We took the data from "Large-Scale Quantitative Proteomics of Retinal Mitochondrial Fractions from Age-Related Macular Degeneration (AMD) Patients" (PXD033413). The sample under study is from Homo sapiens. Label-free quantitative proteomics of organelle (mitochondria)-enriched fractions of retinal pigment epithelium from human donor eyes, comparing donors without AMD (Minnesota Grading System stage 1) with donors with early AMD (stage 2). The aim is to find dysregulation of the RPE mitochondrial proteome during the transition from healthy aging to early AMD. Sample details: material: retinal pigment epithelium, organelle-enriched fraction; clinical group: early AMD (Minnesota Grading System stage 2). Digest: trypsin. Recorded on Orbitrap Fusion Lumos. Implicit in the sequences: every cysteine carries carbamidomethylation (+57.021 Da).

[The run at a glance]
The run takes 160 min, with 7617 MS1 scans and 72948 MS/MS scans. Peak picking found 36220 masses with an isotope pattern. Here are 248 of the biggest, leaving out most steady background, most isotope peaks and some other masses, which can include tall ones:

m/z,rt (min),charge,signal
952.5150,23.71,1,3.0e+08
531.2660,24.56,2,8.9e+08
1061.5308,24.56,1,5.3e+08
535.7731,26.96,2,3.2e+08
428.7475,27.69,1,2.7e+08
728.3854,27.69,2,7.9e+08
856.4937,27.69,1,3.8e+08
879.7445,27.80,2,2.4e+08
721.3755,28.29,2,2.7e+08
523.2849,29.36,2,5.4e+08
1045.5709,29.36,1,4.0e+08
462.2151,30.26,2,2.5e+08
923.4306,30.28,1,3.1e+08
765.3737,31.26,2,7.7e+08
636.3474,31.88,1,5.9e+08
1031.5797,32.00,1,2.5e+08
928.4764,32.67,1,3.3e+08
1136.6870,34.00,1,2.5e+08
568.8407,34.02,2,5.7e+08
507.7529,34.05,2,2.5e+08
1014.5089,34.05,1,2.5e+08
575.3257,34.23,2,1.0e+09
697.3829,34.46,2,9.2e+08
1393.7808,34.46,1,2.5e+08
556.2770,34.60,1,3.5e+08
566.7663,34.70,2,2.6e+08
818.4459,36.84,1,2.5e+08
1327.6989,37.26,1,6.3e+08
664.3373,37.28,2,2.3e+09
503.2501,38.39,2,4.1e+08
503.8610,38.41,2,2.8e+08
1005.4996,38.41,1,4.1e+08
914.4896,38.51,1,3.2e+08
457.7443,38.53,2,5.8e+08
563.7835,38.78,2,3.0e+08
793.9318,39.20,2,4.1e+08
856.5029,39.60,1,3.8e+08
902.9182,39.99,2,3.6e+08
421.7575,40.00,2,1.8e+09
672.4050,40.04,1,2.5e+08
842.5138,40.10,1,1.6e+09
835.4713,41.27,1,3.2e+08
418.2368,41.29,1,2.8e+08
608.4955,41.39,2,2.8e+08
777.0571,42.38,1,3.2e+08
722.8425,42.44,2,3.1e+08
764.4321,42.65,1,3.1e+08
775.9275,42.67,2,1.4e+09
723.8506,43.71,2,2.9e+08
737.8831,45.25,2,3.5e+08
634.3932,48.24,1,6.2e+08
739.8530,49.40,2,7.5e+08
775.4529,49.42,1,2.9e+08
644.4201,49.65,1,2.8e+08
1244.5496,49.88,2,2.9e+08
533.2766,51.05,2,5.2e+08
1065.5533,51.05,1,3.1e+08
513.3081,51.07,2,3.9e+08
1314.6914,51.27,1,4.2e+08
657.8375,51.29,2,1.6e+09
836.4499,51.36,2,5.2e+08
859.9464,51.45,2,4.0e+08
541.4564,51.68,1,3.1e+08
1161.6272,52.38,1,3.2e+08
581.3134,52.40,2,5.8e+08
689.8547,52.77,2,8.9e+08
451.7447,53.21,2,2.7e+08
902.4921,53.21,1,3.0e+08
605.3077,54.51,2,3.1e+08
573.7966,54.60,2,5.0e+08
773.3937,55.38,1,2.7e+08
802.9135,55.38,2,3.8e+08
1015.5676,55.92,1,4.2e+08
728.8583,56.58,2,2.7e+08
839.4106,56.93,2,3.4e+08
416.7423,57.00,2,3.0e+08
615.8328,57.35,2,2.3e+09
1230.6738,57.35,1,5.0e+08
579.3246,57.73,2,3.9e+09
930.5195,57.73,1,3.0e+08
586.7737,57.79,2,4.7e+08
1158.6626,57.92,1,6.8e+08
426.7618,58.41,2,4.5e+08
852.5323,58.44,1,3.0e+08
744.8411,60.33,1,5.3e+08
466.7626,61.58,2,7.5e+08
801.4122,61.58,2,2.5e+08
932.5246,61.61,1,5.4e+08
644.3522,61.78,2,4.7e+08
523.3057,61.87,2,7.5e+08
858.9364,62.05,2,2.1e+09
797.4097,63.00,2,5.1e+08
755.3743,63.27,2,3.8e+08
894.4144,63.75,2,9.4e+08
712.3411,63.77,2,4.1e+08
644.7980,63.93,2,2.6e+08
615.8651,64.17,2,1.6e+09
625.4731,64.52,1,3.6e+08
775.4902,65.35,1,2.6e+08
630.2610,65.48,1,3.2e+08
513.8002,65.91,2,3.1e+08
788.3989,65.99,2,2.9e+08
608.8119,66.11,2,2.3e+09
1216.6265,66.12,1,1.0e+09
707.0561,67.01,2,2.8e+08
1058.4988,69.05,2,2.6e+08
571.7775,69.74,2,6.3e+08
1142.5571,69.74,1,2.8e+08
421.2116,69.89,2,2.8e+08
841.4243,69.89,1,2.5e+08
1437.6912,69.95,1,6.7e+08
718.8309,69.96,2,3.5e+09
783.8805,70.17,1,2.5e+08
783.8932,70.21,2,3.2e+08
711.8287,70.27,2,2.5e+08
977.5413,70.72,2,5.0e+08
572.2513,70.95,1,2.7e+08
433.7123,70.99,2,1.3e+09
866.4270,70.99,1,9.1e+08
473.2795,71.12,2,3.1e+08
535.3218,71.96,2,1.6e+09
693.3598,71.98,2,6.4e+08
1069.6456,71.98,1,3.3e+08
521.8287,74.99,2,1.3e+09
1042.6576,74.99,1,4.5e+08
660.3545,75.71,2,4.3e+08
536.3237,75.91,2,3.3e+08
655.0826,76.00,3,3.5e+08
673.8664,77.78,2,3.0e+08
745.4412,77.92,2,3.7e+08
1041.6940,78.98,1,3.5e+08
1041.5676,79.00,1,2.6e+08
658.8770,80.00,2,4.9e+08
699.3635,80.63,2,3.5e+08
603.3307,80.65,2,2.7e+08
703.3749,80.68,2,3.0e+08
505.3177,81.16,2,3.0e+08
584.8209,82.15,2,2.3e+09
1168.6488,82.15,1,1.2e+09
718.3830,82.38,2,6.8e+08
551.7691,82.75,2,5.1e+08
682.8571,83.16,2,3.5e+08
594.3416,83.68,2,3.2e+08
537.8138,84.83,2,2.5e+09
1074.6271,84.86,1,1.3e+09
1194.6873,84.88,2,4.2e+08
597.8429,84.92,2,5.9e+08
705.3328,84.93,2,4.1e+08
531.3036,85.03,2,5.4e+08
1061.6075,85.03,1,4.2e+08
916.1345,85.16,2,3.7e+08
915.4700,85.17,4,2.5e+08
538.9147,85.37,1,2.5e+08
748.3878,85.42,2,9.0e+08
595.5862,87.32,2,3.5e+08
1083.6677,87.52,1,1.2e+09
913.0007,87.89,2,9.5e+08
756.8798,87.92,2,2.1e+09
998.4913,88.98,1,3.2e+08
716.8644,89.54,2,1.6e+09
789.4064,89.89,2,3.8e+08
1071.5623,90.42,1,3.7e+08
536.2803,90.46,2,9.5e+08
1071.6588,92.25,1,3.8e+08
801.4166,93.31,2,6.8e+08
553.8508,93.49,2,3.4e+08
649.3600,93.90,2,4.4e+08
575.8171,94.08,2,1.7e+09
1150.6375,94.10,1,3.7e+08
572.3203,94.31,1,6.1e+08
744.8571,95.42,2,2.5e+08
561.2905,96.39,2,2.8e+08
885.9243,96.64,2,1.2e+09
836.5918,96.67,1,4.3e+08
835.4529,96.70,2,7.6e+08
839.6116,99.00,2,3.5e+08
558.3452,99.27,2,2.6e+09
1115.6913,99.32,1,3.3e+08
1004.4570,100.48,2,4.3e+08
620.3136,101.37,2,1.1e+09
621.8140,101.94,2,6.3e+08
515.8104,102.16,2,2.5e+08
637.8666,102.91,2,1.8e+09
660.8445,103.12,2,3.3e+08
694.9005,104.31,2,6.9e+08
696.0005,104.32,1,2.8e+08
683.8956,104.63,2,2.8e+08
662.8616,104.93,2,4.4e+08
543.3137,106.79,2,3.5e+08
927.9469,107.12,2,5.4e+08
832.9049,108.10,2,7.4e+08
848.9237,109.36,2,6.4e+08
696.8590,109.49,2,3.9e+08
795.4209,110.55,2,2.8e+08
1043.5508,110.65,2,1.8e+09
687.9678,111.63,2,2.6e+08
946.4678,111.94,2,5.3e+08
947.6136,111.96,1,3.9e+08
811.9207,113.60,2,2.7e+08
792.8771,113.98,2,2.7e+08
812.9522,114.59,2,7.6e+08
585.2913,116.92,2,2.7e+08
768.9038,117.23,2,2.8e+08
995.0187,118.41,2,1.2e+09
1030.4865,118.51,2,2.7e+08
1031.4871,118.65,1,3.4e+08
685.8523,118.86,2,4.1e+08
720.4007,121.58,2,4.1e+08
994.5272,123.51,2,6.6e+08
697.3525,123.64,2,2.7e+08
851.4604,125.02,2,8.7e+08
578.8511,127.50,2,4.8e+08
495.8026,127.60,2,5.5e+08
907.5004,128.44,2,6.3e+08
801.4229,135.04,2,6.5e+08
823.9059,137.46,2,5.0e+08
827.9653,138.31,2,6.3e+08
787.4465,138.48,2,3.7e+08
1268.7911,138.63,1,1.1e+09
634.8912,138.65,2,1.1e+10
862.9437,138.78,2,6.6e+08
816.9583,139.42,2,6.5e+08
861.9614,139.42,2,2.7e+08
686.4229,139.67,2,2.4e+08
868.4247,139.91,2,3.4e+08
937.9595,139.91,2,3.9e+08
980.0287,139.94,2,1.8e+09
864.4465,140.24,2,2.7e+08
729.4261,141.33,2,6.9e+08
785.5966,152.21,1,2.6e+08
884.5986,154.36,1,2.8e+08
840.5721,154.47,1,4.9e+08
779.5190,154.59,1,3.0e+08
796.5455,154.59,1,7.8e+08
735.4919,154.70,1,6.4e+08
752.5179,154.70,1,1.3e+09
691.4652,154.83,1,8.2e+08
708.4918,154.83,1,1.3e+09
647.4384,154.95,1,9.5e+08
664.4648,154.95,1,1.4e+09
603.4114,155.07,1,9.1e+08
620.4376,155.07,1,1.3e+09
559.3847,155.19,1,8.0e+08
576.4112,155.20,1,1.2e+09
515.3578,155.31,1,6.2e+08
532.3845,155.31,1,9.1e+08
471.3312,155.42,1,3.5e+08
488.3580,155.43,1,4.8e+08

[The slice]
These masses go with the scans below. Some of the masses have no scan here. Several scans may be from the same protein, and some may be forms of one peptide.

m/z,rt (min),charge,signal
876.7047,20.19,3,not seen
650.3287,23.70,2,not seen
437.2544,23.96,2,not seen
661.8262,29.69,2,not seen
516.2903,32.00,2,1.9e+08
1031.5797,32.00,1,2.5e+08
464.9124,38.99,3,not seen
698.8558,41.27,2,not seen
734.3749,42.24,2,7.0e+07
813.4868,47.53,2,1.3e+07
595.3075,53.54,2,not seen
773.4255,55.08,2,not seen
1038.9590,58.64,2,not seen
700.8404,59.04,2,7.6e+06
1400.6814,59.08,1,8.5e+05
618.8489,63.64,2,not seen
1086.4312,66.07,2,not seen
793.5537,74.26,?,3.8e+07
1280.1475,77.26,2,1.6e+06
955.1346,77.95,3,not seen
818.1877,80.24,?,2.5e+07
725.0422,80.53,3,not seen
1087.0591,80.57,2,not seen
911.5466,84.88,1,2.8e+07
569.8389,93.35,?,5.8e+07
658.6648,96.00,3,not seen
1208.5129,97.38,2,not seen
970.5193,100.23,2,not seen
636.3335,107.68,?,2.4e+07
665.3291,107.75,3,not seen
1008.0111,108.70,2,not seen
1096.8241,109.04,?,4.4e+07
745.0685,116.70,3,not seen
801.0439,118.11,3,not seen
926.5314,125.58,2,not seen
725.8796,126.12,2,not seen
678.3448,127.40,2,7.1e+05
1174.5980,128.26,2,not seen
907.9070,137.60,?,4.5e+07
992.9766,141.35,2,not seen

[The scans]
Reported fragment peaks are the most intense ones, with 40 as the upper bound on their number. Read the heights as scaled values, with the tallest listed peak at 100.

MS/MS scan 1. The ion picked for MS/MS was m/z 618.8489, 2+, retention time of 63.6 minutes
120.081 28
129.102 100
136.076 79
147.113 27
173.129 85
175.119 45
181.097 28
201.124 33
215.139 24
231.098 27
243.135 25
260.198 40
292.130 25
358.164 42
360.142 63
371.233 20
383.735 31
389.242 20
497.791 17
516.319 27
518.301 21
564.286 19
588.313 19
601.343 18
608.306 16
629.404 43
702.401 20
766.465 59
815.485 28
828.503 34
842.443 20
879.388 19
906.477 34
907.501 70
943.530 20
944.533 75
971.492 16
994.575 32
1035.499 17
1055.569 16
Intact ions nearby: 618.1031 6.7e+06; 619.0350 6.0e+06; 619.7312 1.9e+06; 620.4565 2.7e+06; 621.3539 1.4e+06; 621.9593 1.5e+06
Best candidate: IEDIHLLVER, probability 0.99
Source protein: Autotaxin (ENPP2, Q13822)
Peak assignments:
y(1)	175.119
a(2)	215.139
b(2)	243.135
b(3)	358.164
y(6)++	383.735
y(8)++	497.791
y(4)	516.319
b(5)	608.306
y(5)	629.404
y(6)	766.465
y(8)	994.575

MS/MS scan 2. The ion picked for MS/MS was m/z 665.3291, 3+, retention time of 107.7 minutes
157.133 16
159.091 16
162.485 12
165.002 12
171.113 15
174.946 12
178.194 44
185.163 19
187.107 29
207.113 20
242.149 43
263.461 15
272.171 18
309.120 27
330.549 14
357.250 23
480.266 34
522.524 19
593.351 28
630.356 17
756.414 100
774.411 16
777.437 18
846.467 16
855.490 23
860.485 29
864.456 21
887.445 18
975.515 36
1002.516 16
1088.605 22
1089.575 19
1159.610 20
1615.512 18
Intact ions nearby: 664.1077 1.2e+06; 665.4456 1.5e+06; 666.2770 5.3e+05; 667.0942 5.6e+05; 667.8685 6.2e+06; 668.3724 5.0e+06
Best candidate: QSQGEIDFSFVYLAHPR, probability 0.90
Source protein: DmX-like protein 1 (DMXL1, Q9Y485)
Peak assignments:
y(2)	272.171
y(4)	480.266
y(5)	593.351
y(6)	756.414
y(7)	855.490
y(9)	1089.575

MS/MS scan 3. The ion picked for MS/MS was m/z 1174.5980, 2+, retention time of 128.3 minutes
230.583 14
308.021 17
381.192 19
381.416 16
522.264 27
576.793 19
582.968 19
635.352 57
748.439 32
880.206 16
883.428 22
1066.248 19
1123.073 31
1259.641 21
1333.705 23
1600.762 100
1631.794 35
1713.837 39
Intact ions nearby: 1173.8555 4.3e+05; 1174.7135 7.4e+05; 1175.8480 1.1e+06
Best candidate: VDGHLLLPEDLGENVLLGCER, probability 0.60; else another sequence or form, probability 0.40
Source protein: Protein crumbs homolog 2 (CRB2, Q5IJ48), if the peptide is right
Peak assignments:
b(5)	522.264
b(6)	635.352
b(7)	748.439
b(12)	1259.641
y(14)	1600.762
y(15)	1713.837

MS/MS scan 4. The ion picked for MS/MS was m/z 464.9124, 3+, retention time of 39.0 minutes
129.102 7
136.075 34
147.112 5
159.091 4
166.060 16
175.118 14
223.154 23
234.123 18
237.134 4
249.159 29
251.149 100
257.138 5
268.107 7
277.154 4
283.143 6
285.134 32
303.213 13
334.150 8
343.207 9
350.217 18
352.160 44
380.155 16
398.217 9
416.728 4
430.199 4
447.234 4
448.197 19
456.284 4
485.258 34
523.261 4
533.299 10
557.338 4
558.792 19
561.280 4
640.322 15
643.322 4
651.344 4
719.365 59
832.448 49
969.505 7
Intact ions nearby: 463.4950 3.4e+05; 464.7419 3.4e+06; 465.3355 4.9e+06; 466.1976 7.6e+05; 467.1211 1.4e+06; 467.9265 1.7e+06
Best candidate: FWINERTGEIK, probability 0.90
Source protein: Protocadherin alpha-10 (PCDHA10, Q9Y5I2)
Peak assignments:
y(1)-H2O	129.102
y(1)	147.112
Imm-W	159.091
b(2)	334.150
y(7)++	416.728
b(3)	447.234
b(4)	561.280
y(7)	832.448

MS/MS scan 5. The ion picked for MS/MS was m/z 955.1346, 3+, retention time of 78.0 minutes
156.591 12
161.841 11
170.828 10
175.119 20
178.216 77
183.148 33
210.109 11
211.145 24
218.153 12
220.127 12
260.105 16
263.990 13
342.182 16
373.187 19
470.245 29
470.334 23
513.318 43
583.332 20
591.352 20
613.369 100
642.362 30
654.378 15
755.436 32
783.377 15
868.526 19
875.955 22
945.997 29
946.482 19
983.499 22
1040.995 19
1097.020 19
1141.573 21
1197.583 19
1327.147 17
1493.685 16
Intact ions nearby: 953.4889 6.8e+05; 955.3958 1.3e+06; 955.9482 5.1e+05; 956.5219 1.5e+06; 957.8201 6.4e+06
Best candidate: PIMQLAEDGASGSATNSNNHLIEPQIR, probability 0.90
Source protein: E3 ubiquitin-protein ligase NEDD4-like (NEDD4L, Q96PU5)
Peak assignments:
y(1)	175.119
a(2)	183.148
b(2)	211.145
MQ internal	260.105
b(3)	342.182
b(4)	470.245
y(4)	513.318
b(5)	583.332
y(5)	642.362
y(6)	755.436
y(7)	868.526
y(16)++	875.955
y(18)-NH3++	946.482
y(19)++	983.499
y(20)++	1040.995
y(21)-NH3++	1097.020
y(23)++	1197.583
y(25)++	1327.147

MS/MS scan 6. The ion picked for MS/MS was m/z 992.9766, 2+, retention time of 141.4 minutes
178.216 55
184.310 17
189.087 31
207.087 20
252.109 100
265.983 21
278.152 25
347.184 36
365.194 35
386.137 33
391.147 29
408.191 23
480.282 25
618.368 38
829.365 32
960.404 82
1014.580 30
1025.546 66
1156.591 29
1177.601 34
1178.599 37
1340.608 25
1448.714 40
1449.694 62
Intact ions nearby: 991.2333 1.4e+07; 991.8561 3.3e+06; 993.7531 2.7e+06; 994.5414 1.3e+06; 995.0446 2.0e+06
Best candidate: HNIMDFAMPYFIQVMK, probability 0.90
Source protein: Clathrin heavy chain 1 (CLTC, Q00610)
Peak assignments:
b(2)	252.109
y(2)	278.152
b(3)-H2O	347.184
b(3)	365.194
PYF internal	408.191
y(5)	618.368
b(7)	829.365
b(8)	960.404
y(8)	1025.546
y(9)	1156.591

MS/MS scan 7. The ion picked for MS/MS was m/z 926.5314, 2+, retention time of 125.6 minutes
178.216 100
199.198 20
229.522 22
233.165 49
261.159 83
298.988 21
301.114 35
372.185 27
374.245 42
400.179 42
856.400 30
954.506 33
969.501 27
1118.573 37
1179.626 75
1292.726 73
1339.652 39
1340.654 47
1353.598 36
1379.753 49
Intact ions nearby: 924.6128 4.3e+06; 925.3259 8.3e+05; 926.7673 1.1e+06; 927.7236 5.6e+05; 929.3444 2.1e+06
Best candidate: LFLVSPLIISHEINQ(+0.98)K, probability 0.15; else LFLVSPLIISHEIN(+0.98)QK, probability 0.10; else another sequence or form, probability 0.75
Source protein: G protein-activated inward rectifier potassium channel 4 (KCNJ5, P48544), if the peptide is right
Peak assignments for the leading candidate:
a(2)	233.165
b(2)	261.159
y(3)-H2O	372.185
b(3)	374.245
y(8)	969.501
y(11)	1292.726
y(12)	1379.753

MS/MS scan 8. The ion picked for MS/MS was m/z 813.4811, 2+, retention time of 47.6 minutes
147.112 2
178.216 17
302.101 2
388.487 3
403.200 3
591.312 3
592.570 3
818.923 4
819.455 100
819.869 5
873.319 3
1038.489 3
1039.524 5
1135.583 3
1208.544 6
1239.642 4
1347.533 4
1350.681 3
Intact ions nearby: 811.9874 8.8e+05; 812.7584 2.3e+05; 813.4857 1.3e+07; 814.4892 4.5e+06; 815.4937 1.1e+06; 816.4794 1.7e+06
Best candidate: unassigned

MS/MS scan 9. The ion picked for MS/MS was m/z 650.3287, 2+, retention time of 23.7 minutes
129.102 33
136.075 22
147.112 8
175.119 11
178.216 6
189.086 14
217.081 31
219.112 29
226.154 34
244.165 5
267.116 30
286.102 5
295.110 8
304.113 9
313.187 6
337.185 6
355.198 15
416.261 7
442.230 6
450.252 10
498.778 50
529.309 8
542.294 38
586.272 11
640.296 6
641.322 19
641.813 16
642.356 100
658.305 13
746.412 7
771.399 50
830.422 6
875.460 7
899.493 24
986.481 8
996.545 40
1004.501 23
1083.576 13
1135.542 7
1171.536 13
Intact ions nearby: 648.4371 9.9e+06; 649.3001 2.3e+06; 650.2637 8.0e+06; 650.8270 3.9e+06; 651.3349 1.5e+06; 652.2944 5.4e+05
Best candidate: SESPKEPEQLR, probability 0.99
Source protein: Heterogeneous nuclear ribonucleoprotein A1 (HNRNPA1, P09651) (or a close relative)
Peak assignments:
y(1)	175.119
a(2)	189.086
b(2)	217.081
PK internal	226.154
b(3)-H2O	286.102
b(3)	304.113
SPK internal	313.187
PKE-H2O internal	337.185
PKE internal	355.198
y(3)	416.261
ESPK internal	442.230
y(7)++	450.252
y(8)++	498.778
y(9)++	542.294
b(6)-H2O	640.296
parent-H2O++	641.322
parent-NH3++	641.813
y(5)	642.356
b(6)	658.305
y(6)	771.399
y(7)	899.493
y(8)	996.545
y(9)	1083.576

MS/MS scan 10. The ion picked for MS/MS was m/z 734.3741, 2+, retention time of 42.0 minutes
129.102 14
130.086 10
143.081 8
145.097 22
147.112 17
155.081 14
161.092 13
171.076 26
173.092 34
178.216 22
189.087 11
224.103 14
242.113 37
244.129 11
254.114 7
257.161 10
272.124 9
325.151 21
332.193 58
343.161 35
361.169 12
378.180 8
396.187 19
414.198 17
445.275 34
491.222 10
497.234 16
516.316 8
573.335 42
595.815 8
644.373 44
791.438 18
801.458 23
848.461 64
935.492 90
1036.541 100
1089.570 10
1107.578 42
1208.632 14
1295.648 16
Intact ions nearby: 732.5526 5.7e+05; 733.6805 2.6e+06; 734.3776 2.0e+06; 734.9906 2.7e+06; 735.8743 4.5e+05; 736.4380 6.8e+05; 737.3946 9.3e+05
Best candidate: ATSTATSGFAGAIGQK, probability 0.99
Source protein: Peroxisomal multifunctional enzyme type 2 (HSD17B4, P51659)
Peak assignments:
y(1)-H2O	129.102
y(1)-NH3	130.086
a(2)	145.097
y(1)	147.112
b(2)-H2O	155.081
TS-CO internal	161.092
TS-H2O internal	171.076
b(2)	173.092
TS internal	189.087
b(3)-H2O	242.113
y(2)-H2O	257.161
y(3)	332.193
b(4)-H2O	343.161
b(4)	361.169
b(5)-H2O	414.198
y(4)	445.275
y(5)	516.316
y(6)	573.335
y(13)-H2O++	595.815
y(7)	644.373
y(8)	791.438
y(9)	848.461
y(10)	935.492
y(11)	1036.541
y(12)-H2O	1089.570
y(12)	1107.578
y(13)	1208.632
y(14)	1295.648

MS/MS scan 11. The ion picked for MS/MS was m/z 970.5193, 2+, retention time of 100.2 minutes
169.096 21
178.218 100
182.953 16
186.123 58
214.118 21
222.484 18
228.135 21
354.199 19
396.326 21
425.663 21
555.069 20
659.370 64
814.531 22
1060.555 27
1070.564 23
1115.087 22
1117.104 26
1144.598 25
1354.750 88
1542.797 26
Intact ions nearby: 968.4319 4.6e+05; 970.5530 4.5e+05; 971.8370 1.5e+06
Best candidate: LNETQPIDLSGLPLQSSK, probability 0.60; else another sequence or form, probability 0.40
Source protein: E3 ubiquitin-protein ligase RNF180 (RNF180, Q86T96), if the peptide is right
Peak assignments:
b(2)	228.135
y(6)	659.370
y(11)	1144.598
y(13)	1354.750

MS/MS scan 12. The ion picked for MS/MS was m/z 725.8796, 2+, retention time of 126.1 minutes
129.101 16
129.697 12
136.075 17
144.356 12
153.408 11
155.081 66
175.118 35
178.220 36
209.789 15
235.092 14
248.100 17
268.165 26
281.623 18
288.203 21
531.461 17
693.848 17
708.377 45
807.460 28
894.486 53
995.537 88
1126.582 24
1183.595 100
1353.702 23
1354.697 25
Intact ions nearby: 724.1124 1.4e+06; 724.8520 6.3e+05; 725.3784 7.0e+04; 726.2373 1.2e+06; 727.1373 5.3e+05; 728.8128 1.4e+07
Best candidate: PGLGMTSVFICLR, probability 0.99
Source protein: All-trans-retinol 13,14-reductase (RETSAT, Q6NUM9)
Peak assignments:
b(2)	155.081
y(1)	175.118
b(3)	268.165
y(2)	288.203
y(5)	708.377
y(6)	807.460
y(7)	894.486
y(8)	995.537
y(9)	1126.582
y(10)	1183.595
y(12)	1353.702
y(12) isotope	1354.697

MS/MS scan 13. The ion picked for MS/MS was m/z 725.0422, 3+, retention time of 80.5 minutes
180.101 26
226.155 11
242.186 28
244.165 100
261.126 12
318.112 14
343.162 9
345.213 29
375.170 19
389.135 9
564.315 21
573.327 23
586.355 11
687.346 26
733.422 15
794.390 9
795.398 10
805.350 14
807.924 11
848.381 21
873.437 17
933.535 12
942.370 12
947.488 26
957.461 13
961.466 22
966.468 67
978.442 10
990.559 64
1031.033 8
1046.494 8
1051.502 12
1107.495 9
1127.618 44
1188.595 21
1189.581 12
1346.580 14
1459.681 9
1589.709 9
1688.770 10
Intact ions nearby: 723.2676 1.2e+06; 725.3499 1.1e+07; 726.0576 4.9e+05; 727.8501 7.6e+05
Best candidate: LKGEMMDLQHGSLFLQTPK, probability 0.99
Source protein: L-lactate dehydrogenase B chain (LDHB, P07195)
Peak assignments:
y(2)-H2O	226.155
b(2)	242.186
y(2)	244.165
GEM internal	318.112
y(3)	345.213
y(10)++	564.315
y(5)	586.355
y(18)+++	687.346
y(6)	733.422
b(14)++	794.390
b(7)	805.350
y(14)++	807.924
y(15)++	873.437
y(8)	933.535
y(17)-H2O++	957.461
y(17)++	966.468
y(9)	990.559
b(9)	1046.494
y(10)	1127.618
Probably mixed in: IM(+15.99)NLICDPDLTK (2+, m/z 724.86): b(2) 261.126, b(3) 375.170, y(5) 573.327, y(7) 848.381, y(8) 961.466, y(10) 1188.595

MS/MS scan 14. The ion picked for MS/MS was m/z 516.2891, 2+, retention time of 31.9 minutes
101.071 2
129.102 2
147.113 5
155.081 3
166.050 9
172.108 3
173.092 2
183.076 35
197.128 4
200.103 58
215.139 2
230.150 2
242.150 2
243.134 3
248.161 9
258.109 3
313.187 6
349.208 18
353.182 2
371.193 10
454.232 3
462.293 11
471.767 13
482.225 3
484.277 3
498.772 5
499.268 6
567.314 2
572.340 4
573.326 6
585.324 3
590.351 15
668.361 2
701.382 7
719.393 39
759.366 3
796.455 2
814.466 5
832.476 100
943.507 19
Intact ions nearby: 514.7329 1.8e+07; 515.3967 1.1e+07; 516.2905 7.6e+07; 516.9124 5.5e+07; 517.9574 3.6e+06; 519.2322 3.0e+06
Best candidate: AQLEQLTTK, probability 0.99
Source protein: Retinaldehyde-binding protein 1 (RLBP1, P12271)
Peak assignments:
Imm-Q	101.071
y(1)-H2O	129.102
y(1)	147.113
a(2)	172.108
b(2)-NH3	183.076
LT-H2O internal	197.128
b(2)	200.103
LT internal	215.139
y(2)-H2O	230.150
QL internal	242.150
LE internal	243.134
y(2)	248.161
EQ internal	258.109
b(3)	313.187
y(3)	349.208
QLE-H2O internal	353.182
QLE internal	371.193
y(4)	462.293
y(8)-H2O++	471.767
LEQL internal	484.277
y(5)-H2O	572.340
y(5)-NH3	573.326
y(5)	590.351
y(6)-H2O	701.382
y(6)	719.393
y(7)-H2O	814.466
y(7)	832.476
y(8)-NH3	943.507

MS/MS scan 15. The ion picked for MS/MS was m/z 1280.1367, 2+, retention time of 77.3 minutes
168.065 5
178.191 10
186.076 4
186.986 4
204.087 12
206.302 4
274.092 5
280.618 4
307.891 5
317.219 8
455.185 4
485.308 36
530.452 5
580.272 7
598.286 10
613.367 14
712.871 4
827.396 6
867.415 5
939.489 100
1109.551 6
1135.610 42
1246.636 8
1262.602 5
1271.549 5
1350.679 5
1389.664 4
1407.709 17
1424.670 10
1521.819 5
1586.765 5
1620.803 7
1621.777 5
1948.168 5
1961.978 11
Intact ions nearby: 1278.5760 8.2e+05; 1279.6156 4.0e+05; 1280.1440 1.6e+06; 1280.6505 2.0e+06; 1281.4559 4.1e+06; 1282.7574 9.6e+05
Best candidate: GDLGPASPSQELGSQPVPGGDGAPALGK, probability 0.90
Source protein: Taperin (TPRN, Q4KMQ1)
Peak assignments:
y(3)	317.219
PGGDGA internal	455.185
y(5)	485.308
b(7)-H2O	580.272
b(7)	598.286
y(7)	613.367
y(11)	939.489
y(13)	1135.610
y(14)-NH3	1246.636
y(15)	1350.679
y(16)	1407.709
b(15)	1424.670
b(17)	1620.803
y(21)	1961.978

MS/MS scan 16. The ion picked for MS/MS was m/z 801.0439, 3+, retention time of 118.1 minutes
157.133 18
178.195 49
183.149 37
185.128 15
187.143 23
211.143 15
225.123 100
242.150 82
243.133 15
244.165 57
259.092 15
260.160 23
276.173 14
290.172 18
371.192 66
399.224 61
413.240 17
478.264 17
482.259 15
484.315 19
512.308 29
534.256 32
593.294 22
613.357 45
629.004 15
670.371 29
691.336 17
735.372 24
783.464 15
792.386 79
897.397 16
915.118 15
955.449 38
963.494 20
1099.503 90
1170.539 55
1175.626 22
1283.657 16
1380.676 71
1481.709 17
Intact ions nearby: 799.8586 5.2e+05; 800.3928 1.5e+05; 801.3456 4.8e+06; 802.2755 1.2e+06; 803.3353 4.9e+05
Best candidate: (+42.01)-SLQYGAEETPLAGSYGAADSFPK, probability 0.99
Source protein: Ras-related GTP-binding protein C (RRAGC, Q9HB90)
Peak assignments:
LA-CO internal	157.133
PL-CO internal	183.149
LA internal	185.128
PL internal	211.143
b(2)-H2O	225.123
LQ internal	242.150
b(2)	243.133
y(2)	244.165
EE internal	259.092
b(3)	371.192
y(4)	478.264
b(4)	534.256
y(5)	593.294
y(7)	735.372
y(8)	792.386
y(9)	955.449
y(11)	1099.503
y(12)	1170.539
y(14)	1380.676

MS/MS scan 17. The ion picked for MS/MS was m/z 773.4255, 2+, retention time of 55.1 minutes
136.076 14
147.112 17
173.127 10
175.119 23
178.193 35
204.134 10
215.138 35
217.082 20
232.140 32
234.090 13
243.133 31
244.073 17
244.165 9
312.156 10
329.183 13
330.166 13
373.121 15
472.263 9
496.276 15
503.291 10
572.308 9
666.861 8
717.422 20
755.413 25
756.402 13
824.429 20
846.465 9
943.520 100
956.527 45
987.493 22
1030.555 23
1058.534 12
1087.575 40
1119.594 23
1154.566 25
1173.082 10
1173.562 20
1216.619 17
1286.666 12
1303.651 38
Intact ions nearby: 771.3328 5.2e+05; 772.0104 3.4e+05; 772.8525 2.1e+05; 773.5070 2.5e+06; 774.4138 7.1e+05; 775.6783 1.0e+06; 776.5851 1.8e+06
Best candidate: SYKNLAFYWILK, probability 0.55; else another sequence or form, probability 0.45
Source protein: Retinoid-inducible serine carboxypeptidase (SCPEP1, Q9HB40), if the peptide is right
Peak assignments:
Imm-Y	136.076
y(1)	147.112
b(7)	824.429
b(8)	987.493
b(9)	1173.562
b(10)	1286.666
Probably mixed in: LESEGSPETLTNLR (2+, m/z 773.39): y(1) 175.119, b(2) 243.133, b(3) 330.166, y(4) 503.291, y(6) 717.422, y(7) 846.465, y(8) 943.520, y(9) 1030.555, y(10) 1087.575, y(11) 1216.619, y(12) 1303.651

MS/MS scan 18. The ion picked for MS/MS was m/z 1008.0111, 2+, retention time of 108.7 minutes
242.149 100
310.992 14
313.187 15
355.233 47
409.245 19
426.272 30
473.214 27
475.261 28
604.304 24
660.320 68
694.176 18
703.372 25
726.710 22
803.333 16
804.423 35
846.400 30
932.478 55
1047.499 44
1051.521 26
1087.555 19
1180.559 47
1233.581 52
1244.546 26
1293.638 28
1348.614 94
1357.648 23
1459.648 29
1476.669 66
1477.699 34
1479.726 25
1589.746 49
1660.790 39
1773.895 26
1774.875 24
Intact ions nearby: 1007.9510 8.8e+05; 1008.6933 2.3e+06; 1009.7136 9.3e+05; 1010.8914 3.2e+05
Best candidate: LQLALQDWDQTVETAQR, probability 0.99
Source protein: Tetratricopeptide repeat protein 21B (TTC21B, Q7Z4L5)
Peak assignments:
b(2)	242.149
QLA internal	313.187
b(3)	355.233
b(4)-NH3	409.245
b(4)	426.272
y(4)	475.261
y(5)	604.304
y(6)	703.372
y(7)	804.423
y(8)	932.478
y(9)	1047.499
y(10)	1233.581
y(11)	1348.614
y(12)-NH3	1459.648
y(12)	1476.669
y(13)	1589.746
y(14)	1660.790

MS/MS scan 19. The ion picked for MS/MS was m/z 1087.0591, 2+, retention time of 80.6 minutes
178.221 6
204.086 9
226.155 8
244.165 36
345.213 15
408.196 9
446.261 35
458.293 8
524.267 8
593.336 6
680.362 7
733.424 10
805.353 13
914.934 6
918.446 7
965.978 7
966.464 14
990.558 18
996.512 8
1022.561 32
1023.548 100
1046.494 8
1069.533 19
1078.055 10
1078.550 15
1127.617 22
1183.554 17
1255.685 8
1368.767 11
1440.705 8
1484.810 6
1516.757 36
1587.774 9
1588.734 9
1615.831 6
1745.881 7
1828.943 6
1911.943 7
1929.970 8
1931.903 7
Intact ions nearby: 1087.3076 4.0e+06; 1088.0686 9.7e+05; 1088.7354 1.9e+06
The same neutral mass as scan 13, at another charge and at about the same time. Shared peaks include scan 13's b(7), b(9), y(2), y(3), y(6), y(9), y(10) and y(17)++.
Best candidate: LKGEMMDLQHGSLFLQTPK, probability 0.99
Source protein: L-lactate dehydrogenase B chain (LDHB, P07195)
Peak assignments:
y(2)-H2O	226.155
y(2)	244.165
y(3)	345.213
y(6)	733.424
b(7)	805.353
b(8)	918.446
y(17)++	966.464
y(9)	990.558
b(9)	1046.494
parent-H2O++	1078.055
parent-NH3++	1078.550
y(10)	1127.617
b(10)	1183.554
y(11)	1255.685
y(12)	1368.767
b(13)	1440.705
b(14)	1587.774
y(15)	1745.881
b(16)	1828.943
b(17)-H2O	1911.943
b(17)	1929.970
y(17)	1931.903

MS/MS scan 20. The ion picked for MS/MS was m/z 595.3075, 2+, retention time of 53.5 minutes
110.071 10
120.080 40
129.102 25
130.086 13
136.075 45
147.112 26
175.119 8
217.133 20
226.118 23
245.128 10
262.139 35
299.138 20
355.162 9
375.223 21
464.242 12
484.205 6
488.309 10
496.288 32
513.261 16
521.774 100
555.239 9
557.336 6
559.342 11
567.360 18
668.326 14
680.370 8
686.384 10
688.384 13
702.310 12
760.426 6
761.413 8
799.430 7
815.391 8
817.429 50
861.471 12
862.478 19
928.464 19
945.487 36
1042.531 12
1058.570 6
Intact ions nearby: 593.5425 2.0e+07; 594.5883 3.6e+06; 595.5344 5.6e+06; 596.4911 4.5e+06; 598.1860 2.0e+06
Best candidate: FPQEEAIIDK, probability 0.99
Source protein: All-trans-retinol 13,14-reductase (RETSAT, Q6NUM9)
Peak assignments:
Imm-F	120.080
y(1)-H2O	129.102
y(1)-NH3	130.086
y(1)	147.112
a(2)	217.133
PQ internal	226.118
b(2)	245.128
y(2)	262.139
PQE internal	355.162
y(3)	375.223
y(8)-H2O++	464.242
PQEE internal	484.205
y(4)	488.309
y(9)-NH3++	513.261
y(9)++	521.774
PQEEA internal	555.239
y(5)	559.342
PQEEAI internal	668.326
y(6)	688.384
b(6)	702.310
b(7)	815.391
y(7)	817.429
b(8)	928.464
y(8)	945.487
y(9)	1042.531

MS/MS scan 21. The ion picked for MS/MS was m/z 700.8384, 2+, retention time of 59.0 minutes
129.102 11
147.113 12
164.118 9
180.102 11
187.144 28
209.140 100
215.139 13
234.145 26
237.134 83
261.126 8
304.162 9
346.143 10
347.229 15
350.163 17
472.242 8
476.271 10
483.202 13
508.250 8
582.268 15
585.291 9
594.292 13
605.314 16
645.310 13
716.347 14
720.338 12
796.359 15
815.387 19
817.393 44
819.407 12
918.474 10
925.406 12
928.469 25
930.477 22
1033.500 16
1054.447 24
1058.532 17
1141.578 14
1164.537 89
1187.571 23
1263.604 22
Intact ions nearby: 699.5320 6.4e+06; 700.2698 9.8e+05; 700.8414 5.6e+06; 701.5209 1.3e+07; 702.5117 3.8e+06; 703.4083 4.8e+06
Best candidate: HVMDVVDEELSK, probability 0.99
Source protein: Lon protease homolog, mitochondrial (LONP1, P36776)
Peak assignments:
y(1)-H2O	129.102
y(1)	147.113
a(2)	209.140
y(2)	234.145
b(2)	237.134
VMD internal	346.143
y(3)	347.229
b(3)-H2O	350.163
y(4)	476.271
b(4)	483.202
y(9)-H2O++	508.250
b(5)	582.268
y(5)	605.314
y(6)	720.338
b(7)	796.359
y(7)	819.407
y(8)	918.474
b(8)	925.406
y(9)	1033.500
b(9)	1054.447
y(10)	1164.537
y(11)	1263.604
Probably mixed in: TLEQITAHFEGR (2+, m/z 701.36): b(2) 215.139, b(4) 472.242, y(5) 645.310, y(6) 716.347, y(7) 817.393, y(8) 930.477, y(9) 1058.532, y(10) 1187.571

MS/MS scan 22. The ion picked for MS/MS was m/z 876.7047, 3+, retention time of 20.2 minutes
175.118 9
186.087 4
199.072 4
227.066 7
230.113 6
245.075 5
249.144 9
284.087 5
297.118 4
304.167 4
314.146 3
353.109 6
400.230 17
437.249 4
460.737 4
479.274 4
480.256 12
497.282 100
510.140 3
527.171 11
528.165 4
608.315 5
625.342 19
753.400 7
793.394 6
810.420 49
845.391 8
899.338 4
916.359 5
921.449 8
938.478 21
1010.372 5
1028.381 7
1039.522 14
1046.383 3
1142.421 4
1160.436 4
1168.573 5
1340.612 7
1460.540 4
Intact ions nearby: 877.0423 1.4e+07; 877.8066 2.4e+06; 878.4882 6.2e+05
Best candidate: EDGNEEDKENQGDETQGQQPPQR, probability 0.99
Source protein: Y-box-binding protein 1 (YBX1, P67809)
Peak assignments:
y(1)	175.118
QG internal	186.087
b(2)-H2O	227.066
TQ internal	230.113
b(2)	245.075
y(4)++	249.144
b(3)-H2O	284.087
QGQ internal	314.146
y(3)	400.230
y(4)-H2O	479.274
y(4)-NH3	480.256
y(4)	497.282
b(5)-H2O	527.171
y(5)-NH3	608.315
y(5)	625.342
y(6)	753.400
y(7)-NH3	793.394
y(7)	810.420
b(8)-H2O	899.338
y(8)-NH3	921.449
y(8)	938.478
b(9)-H2O	1028.381
y(9)	1039.522
b(9)	1046.383
b(10)-H2O	1142.421
b(10)	1160.436
y(10)	1168.573
y(12)	1340.612
b(13)	1460.540

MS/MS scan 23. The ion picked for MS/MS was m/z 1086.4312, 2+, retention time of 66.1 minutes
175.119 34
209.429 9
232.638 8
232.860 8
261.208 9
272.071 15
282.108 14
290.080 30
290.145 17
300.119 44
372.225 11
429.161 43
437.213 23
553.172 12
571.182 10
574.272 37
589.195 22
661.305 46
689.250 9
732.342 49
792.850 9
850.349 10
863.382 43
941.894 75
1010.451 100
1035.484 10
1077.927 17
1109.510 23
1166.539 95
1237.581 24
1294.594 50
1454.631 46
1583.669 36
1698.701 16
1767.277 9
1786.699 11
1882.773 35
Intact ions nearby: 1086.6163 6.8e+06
Best candidate: ECPSDECGAGVFMASHFDR, probability 0.99
Source protein: Ubiquitin-ribosomal protein eS31 fusion protein (RPS27A, P62979)
Peak assignments:
y(1)	175.119
b(2)-H2O	272.071
PSD-H2O internal	282.108
b(2)	290.080
y(2)	290.145
PSD internal	300.119
PSDE internal	429.161
y(3)	437.213
b(5)-H2O	571.182
y(4)	574.272
b(5)	589.195
y(5)	661.305
y(6)	732.342
y(7)	863.382
y(17)++	941.894
y(8)	1010.451
parent-NH3++	1077.927
y(9)	1109.510
y(10)	1166.539
y(11)	1237.581
y(12)	1294.594
y(13)	1454.631
y(14)	1583.669
y(15)	1698.701
y(17)	1882.773

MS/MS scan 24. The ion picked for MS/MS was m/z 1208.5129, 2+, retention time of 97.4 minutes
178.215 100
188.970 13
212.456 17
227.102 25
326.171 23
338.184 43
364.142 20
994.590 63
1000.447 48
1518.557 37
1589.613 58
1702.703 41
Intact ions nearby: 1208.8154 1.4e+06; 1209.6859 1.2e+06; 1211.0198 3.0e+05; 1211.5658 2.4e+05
Best candidate: WMAPEVIACDENPDATYDYR, probability 0.90
Source protein: Mitogen-activated protein kinase kinase kinase kinase 4 (MAP4K4, O95819) (or a close relative)
Peak assignments:
PE internal	227.102
PEV internal	326.171
y(2)	338.184
y(8)	1000.447
y(12)	1518.557
y(13)	1589.613
y(14)	1702.703

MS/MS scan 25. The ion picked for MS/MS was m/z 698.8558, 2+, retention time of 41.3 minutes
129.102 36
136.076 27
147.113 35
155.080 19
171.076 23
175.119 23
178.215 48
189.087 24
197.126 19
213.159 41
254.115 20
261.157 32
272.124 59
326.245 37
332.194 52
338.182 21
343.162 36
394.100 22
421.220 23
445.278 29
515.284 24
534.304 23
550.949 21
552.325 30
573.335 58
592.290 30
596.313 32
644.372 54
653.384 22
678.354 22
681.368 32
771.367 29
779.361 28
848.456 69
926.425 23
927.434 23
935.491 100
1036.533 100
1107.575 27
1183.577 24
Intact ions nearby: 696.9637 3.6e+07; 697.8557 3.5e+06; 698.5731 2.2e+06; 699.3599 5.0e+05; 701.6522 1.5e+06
Relative to scan 10, the neutral mass is about 71.04 Da lighter. Shared peaks include scan 10's y(3), y(4), y(6), y(7), y(9), y(10), y(11) and y(12).
Best candidate: TSTATSGFAGAIGQK, probability 0.99
Source protein: Peroxisomal multifunctional enzyme type 2 (HSD17B4, P51659)
Peak assignments:
y(1)-H2O	129.102
y(1)	147.113
b(2)-H2O	171.076
b(2)	189.087
b(3)-H2O	272.124
y(3)	332.194
b(4)-H2O	343.162
y(4)	445.278
y(6)	573.335
y(7)	644.372
y(9)	848.456
y(10)	935.491
y(11)	1036.533
y(12)	1107.575

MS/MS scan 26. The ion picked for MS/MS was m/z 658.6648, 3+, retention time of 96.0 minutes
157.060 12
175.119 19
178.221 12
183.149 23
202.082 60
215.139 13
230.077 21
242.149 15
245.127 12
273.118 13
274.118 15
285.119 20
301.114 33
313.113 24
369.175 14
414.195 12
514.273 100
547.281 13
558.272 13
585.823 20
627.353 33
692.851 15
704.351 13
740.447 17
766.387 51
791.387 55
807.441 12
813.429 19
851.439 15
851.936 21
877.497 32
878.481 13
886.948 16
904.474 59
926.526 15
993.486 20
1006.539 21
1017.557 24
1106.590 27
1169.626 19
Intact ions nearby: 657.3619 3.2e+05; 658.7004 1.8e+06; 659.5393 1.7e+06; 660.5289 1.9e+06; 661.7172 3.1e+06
Best candidate: SNAGLFNTYEHLLPGNAR, probability 0.99
Source protein: All-trans-retinol 13,14-reductase (RETSAT, Q6NUM9)
Peak assignments:
y(1)	175.119
b(2)	202.082
AGL internal	242.149
a(3)	245.127
b(3)	273.118
b(4)-NH3	313.113
y(5)	514.273
y(6)	627.353
y(12)++	692.851
y(7)	740.447
y(13)++	766.387
y(15)++	851.439
y(15)++ isotope	851.936
y(8)	877.497
y(16)++	886.948
y(9)	1006.539

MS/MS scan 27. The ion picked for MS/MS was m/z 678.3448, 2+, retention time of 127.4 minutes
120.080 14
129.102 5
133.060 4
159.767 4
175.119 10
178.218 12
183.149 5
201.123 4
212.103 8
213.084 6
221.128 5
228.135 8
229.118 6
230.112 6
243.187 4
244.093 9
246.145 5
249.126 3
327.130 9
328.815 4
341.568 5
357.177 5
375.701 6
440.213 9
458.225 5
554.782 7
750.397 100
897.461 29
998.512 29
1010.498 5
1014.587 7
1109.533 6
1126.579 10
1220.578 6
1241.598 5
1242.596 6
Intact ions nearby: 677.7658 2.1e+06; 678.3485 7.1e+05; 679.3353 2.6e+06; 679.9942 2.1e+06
Best candidate: unidentified
A peptide near this m/z would explain some peaks: LDQTFPFSLMR (2+, m/z 677.84): y(1) 175.119, b(2) 229.118, b(3) 357.177, b(4) 458.225, y(6) 750.397, y(7) 897.461, y(8) 998.512, y(9) 1126.579, y(10) 1241.598

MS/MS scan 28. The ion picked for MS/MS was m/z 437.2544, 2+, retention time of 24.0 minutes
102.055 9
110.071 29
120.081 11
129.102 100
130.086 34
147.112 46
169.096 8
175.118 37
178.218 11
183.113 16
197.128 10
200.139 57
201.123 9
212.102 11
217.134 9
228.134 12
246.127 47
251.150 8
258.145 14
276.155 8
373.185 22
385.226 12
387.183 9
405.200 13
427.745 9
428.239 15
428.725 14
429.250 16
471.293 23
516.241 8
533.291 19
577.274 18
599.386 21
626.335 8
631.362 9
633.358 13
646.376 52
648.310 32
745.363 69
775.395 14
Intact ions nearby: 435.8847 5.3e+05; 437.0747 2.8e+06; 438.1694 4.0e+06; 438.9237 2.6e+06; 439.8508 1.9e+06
Best candidate: NLLKEEK, probability 0.99
Source protein: Isoleucine--tRNA ligase, mitochondrial (IARS2, Q9NSE4) (or a close relative)
Peak assignments:
Imm-E	102.055
y(1)-H2O	129.102
y(1)-NH3	130.086
y(1)	147.112
a(2)	200.139
b(2)	228.134
y(2)-H2O	258.145
y(2)	276.155
y(3)-H2O	387.183
y(3)	405.200
y(4)	533.291
y(5)	646.376

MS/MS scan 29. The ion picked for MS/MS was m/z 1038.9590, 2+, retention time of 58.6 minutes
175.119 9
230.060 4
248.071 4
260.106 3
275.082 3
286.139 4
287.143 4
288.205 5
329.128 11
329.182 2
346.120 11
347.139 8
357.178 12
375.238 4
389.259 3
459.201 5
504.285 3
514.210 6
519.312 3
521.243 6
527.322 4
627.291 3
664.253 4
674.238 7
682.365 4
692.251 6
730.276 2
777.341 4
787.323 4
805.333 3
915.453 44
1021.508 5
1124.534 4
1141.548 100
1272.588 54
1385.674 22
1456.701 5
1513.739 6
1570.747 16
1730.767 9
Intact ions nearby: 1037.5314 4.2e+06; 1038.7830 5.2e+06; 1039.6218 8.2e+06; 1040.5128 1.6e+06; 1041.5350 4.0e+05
Best candidate: CSVCGGAIMPEPGQEETVR, probability 0.99
Source protein: Thyroid receptor-interacting protein 6 (TRIP6, Q15654)
Peak assignments:
y(1)	175.119
b(2)-H2O	230.060
b(2)	248.071
VC internal	260.106
CGG internal	275.082
b(3)-H2O	329.128
CGGA internal	346.120
b(3)	347.139
y(3)	375.238
y(4)	504.285
a(7)	664.253
b(7)-H2O	674.238
b(7)	692.251
a(8)	777.341
b(8)-H2O	787.323
b(8)	805.333
y(8)	915.453
y(10)-NH3	1124.534
y(10)	1141.548
y(11)	1272.588
y(12)	1385.674
y(13)	1456.701
y(14)	1513.739
y(15)	1570.747
y(16)	1730.767

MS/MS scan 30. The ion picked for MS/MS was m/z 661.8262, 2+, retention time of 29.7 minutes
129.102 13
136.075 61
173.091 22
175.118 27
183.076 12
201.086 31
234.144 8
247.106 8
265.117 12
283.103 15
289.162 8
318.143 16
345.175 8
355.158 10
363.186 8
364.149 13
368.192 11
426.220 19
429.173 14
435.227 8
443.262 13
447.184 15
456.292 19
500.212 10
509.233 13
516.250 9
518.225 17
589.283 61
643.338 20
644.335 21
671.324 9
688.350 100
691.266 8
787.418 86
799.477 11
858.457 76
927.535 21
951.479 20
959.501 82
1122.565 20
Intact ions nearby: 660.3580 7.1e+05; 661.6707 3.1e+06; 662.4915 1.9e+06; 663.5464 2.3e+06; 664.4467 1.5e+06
Best candidate: EAYTAVVYHNR, probability 0.99
Source protein: Dedicator of cytokinesis protein 7 (DOCK7, Q96N67)
Peak assignments:
Imm-Y	136.075
a(2)	173.091
y(1)	175.118
b(2)-H2O	183.076
b(2)	201.086
YT-H2O internal	247.106
YT internal	265.117
y(2)	289.162
b(3)	364.149
y(3)	426.220
b(4)-H2O	447.184
b(5)-H2O	518.225
y(4)	589.283
y(5)-NH3	671.324
y(5)	688.350
y(6)	787.418
y(7)	858.457
y(8)	959.501
y(9)	1122.565

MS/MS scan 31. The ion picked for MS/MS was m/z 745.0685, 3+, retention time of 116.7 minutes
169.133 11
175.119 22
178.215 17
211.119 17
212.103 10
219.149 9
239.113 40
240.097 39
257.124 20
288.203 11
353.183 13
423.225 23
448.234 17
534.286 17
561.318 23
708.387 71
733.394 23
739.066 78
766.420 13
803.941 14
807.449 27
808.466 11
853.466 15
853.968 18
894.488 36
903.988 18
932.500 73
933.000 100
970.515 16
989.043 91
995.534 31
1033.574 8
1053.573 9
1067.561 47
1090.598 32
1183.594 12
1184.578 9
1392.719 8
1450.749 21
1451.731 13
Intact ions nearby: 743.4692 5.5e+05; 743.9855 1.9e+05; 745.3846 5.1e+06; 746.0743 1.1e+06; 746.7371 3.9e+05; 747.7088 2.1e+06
Against scan 12, this peptide measures about 782.44 Da heavier. The peaks in common include that scan's y(1), y(2), y(5), y(6), y(7), y(8) and y(10).
Best candidate: QQLGTVRPGLGMTSVFICLR, probability 0.99
Source protein: All-trans-retinol 13,14-reductase (RETSAT, Q6NUM9)
Peak assignments:
y(1)	175.119
b(2)-H2O	239.113
b(2)-NH3	240.097
b(2)	257.124
y(2)	288.203
b(3)-NH3	353.183
y(3)	448.234
y(4)	561.318
y(5)	708.387
parent-H2O+++	739.066
b(7)-NH3	766.420
y(6)	807.449
y(15)++	853.466
y(15)++ isotope	853.968
y(7)	894.488
y(16)++	903.988
y(17)++	932.500
y(17)++ isotope	933.000
y(18)++	989.043
y(8)	995.534
b(10)-NH3	1033.574
b(11)-NH3	1090.598
y(10)	1183.594
y(13)	1450.749

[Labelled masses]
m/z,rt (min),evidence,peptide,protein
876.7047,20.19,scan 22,EDGNEEDKENQGDETQGQQPPQR,YBX1
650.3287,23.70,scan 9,SESPKEPEQLR,HNRNPA1 (or a close relative)
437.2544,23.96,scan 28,NLLKEEK,IARS2 (or a close relative)
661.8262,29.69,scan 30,EAYTAVVYHNR,DOCK7
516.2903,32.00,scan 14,AQLEQLTTK,RLBP1
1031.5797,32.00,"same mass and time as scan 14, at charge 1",AQLEQLTTK,RLBP1
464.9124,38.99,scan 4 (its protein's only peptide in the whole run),FWINERTGEIK,PCDHA10 (rests on one peptide)
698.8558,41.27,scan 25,TSTATSGFAGAIGQK,HSD17B4
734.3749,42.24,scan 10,ATSTATSGFAGAIGQK,HSD17B4
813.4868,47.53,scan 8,unknown,-
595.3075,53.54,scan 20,FPQEEAIIDK,RETSAT
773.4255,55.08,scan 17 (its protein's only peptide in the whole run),SYKNLAFYWILK (uncertain),"SCPEP1, if the peptide is right (rests on one peptide)"
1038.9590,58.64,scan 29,CSVCGGAIMPEPGQEETVR,TRIP6
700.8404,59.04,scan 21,HVMDVVDEELSK,LONP1
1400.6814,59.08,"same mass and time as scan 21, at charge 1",HVMDVVDEELSK,LONP1
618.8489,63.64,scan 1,IEDIHLLVER,ENPP2
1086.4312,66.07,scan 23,ECPSDECGAGVFMASHFDR,RPS27A
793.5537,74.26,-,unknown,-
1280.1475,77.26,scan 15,GDLGPASPSQELGSQPVPGGDGAPALGK,TPRN
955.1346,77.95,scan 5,PIMQLAEDGASGSATNSNNHLIEPQIR,NEDD4L
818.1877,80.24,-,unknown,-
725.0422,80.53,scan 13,LKGEMMDLQHGSLFLQTPK,LDHB
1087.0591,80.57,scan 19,LKGEMMDLQHGSLFLQTPK,LDHB
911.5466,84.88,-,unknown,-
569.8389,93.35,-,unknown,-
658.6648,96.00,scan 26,SNAGLFNTYEHLLPGNAR,RETSAT
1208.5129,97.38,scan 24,WMAPEVIACDENPDATYDYR,MAP4K4 (or a close relative)
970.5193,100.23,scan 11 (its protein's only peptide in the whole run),LNETQPIDLSGLPLQSSK (uncertain),"RNF180, if the peptide is right (rests on one peptide)"
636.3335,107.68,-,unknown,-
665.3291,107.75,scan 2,QSQGEIDFSFVYLAHPR,DMXL1
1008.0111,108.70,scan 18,LQLALQDWDQTVETAQR,TTC21B
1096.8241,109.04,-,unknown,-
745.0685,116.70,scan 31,QQLGTVRPGLGMTSVFICLR,RETSAT
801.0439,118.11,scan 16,(+42.01)-SLQYGAEETPLAGSYGAADSFPK,RRAGC
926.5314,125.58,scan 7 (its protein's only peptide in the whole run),LFLVSPLIISHEINQ(+0.98)K (only a guess),"KCNJ5, if the peptide is right (rests on one peptide)"
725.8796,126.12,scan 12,PGLGMTSVFICLR,RETSAT
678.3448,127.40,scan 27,unknown,-
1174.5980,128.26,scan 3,VDGHLLLPEDLGENVLLGCER (uncertain),"CRB2, if the peptide is right"
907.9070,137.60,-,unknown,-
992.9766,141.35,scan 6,HNIMDFAMPYFIQVMK,CLTC

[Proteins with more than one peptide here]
- Scans 10 and 25: 2 peptides of Peroxisomal multifunctional enzyme type 2 (HSD17B4, P51659). These scans cover residues 316-331 of its 736 residues.
- Scans 12, 20, 26 and 31: 4 peptides of All-trans-retinol 13,14-reductase (RETSAT, Q6NUM9). These scans cover residues 184-193, 352-369 and 376-395 of its 610 residues.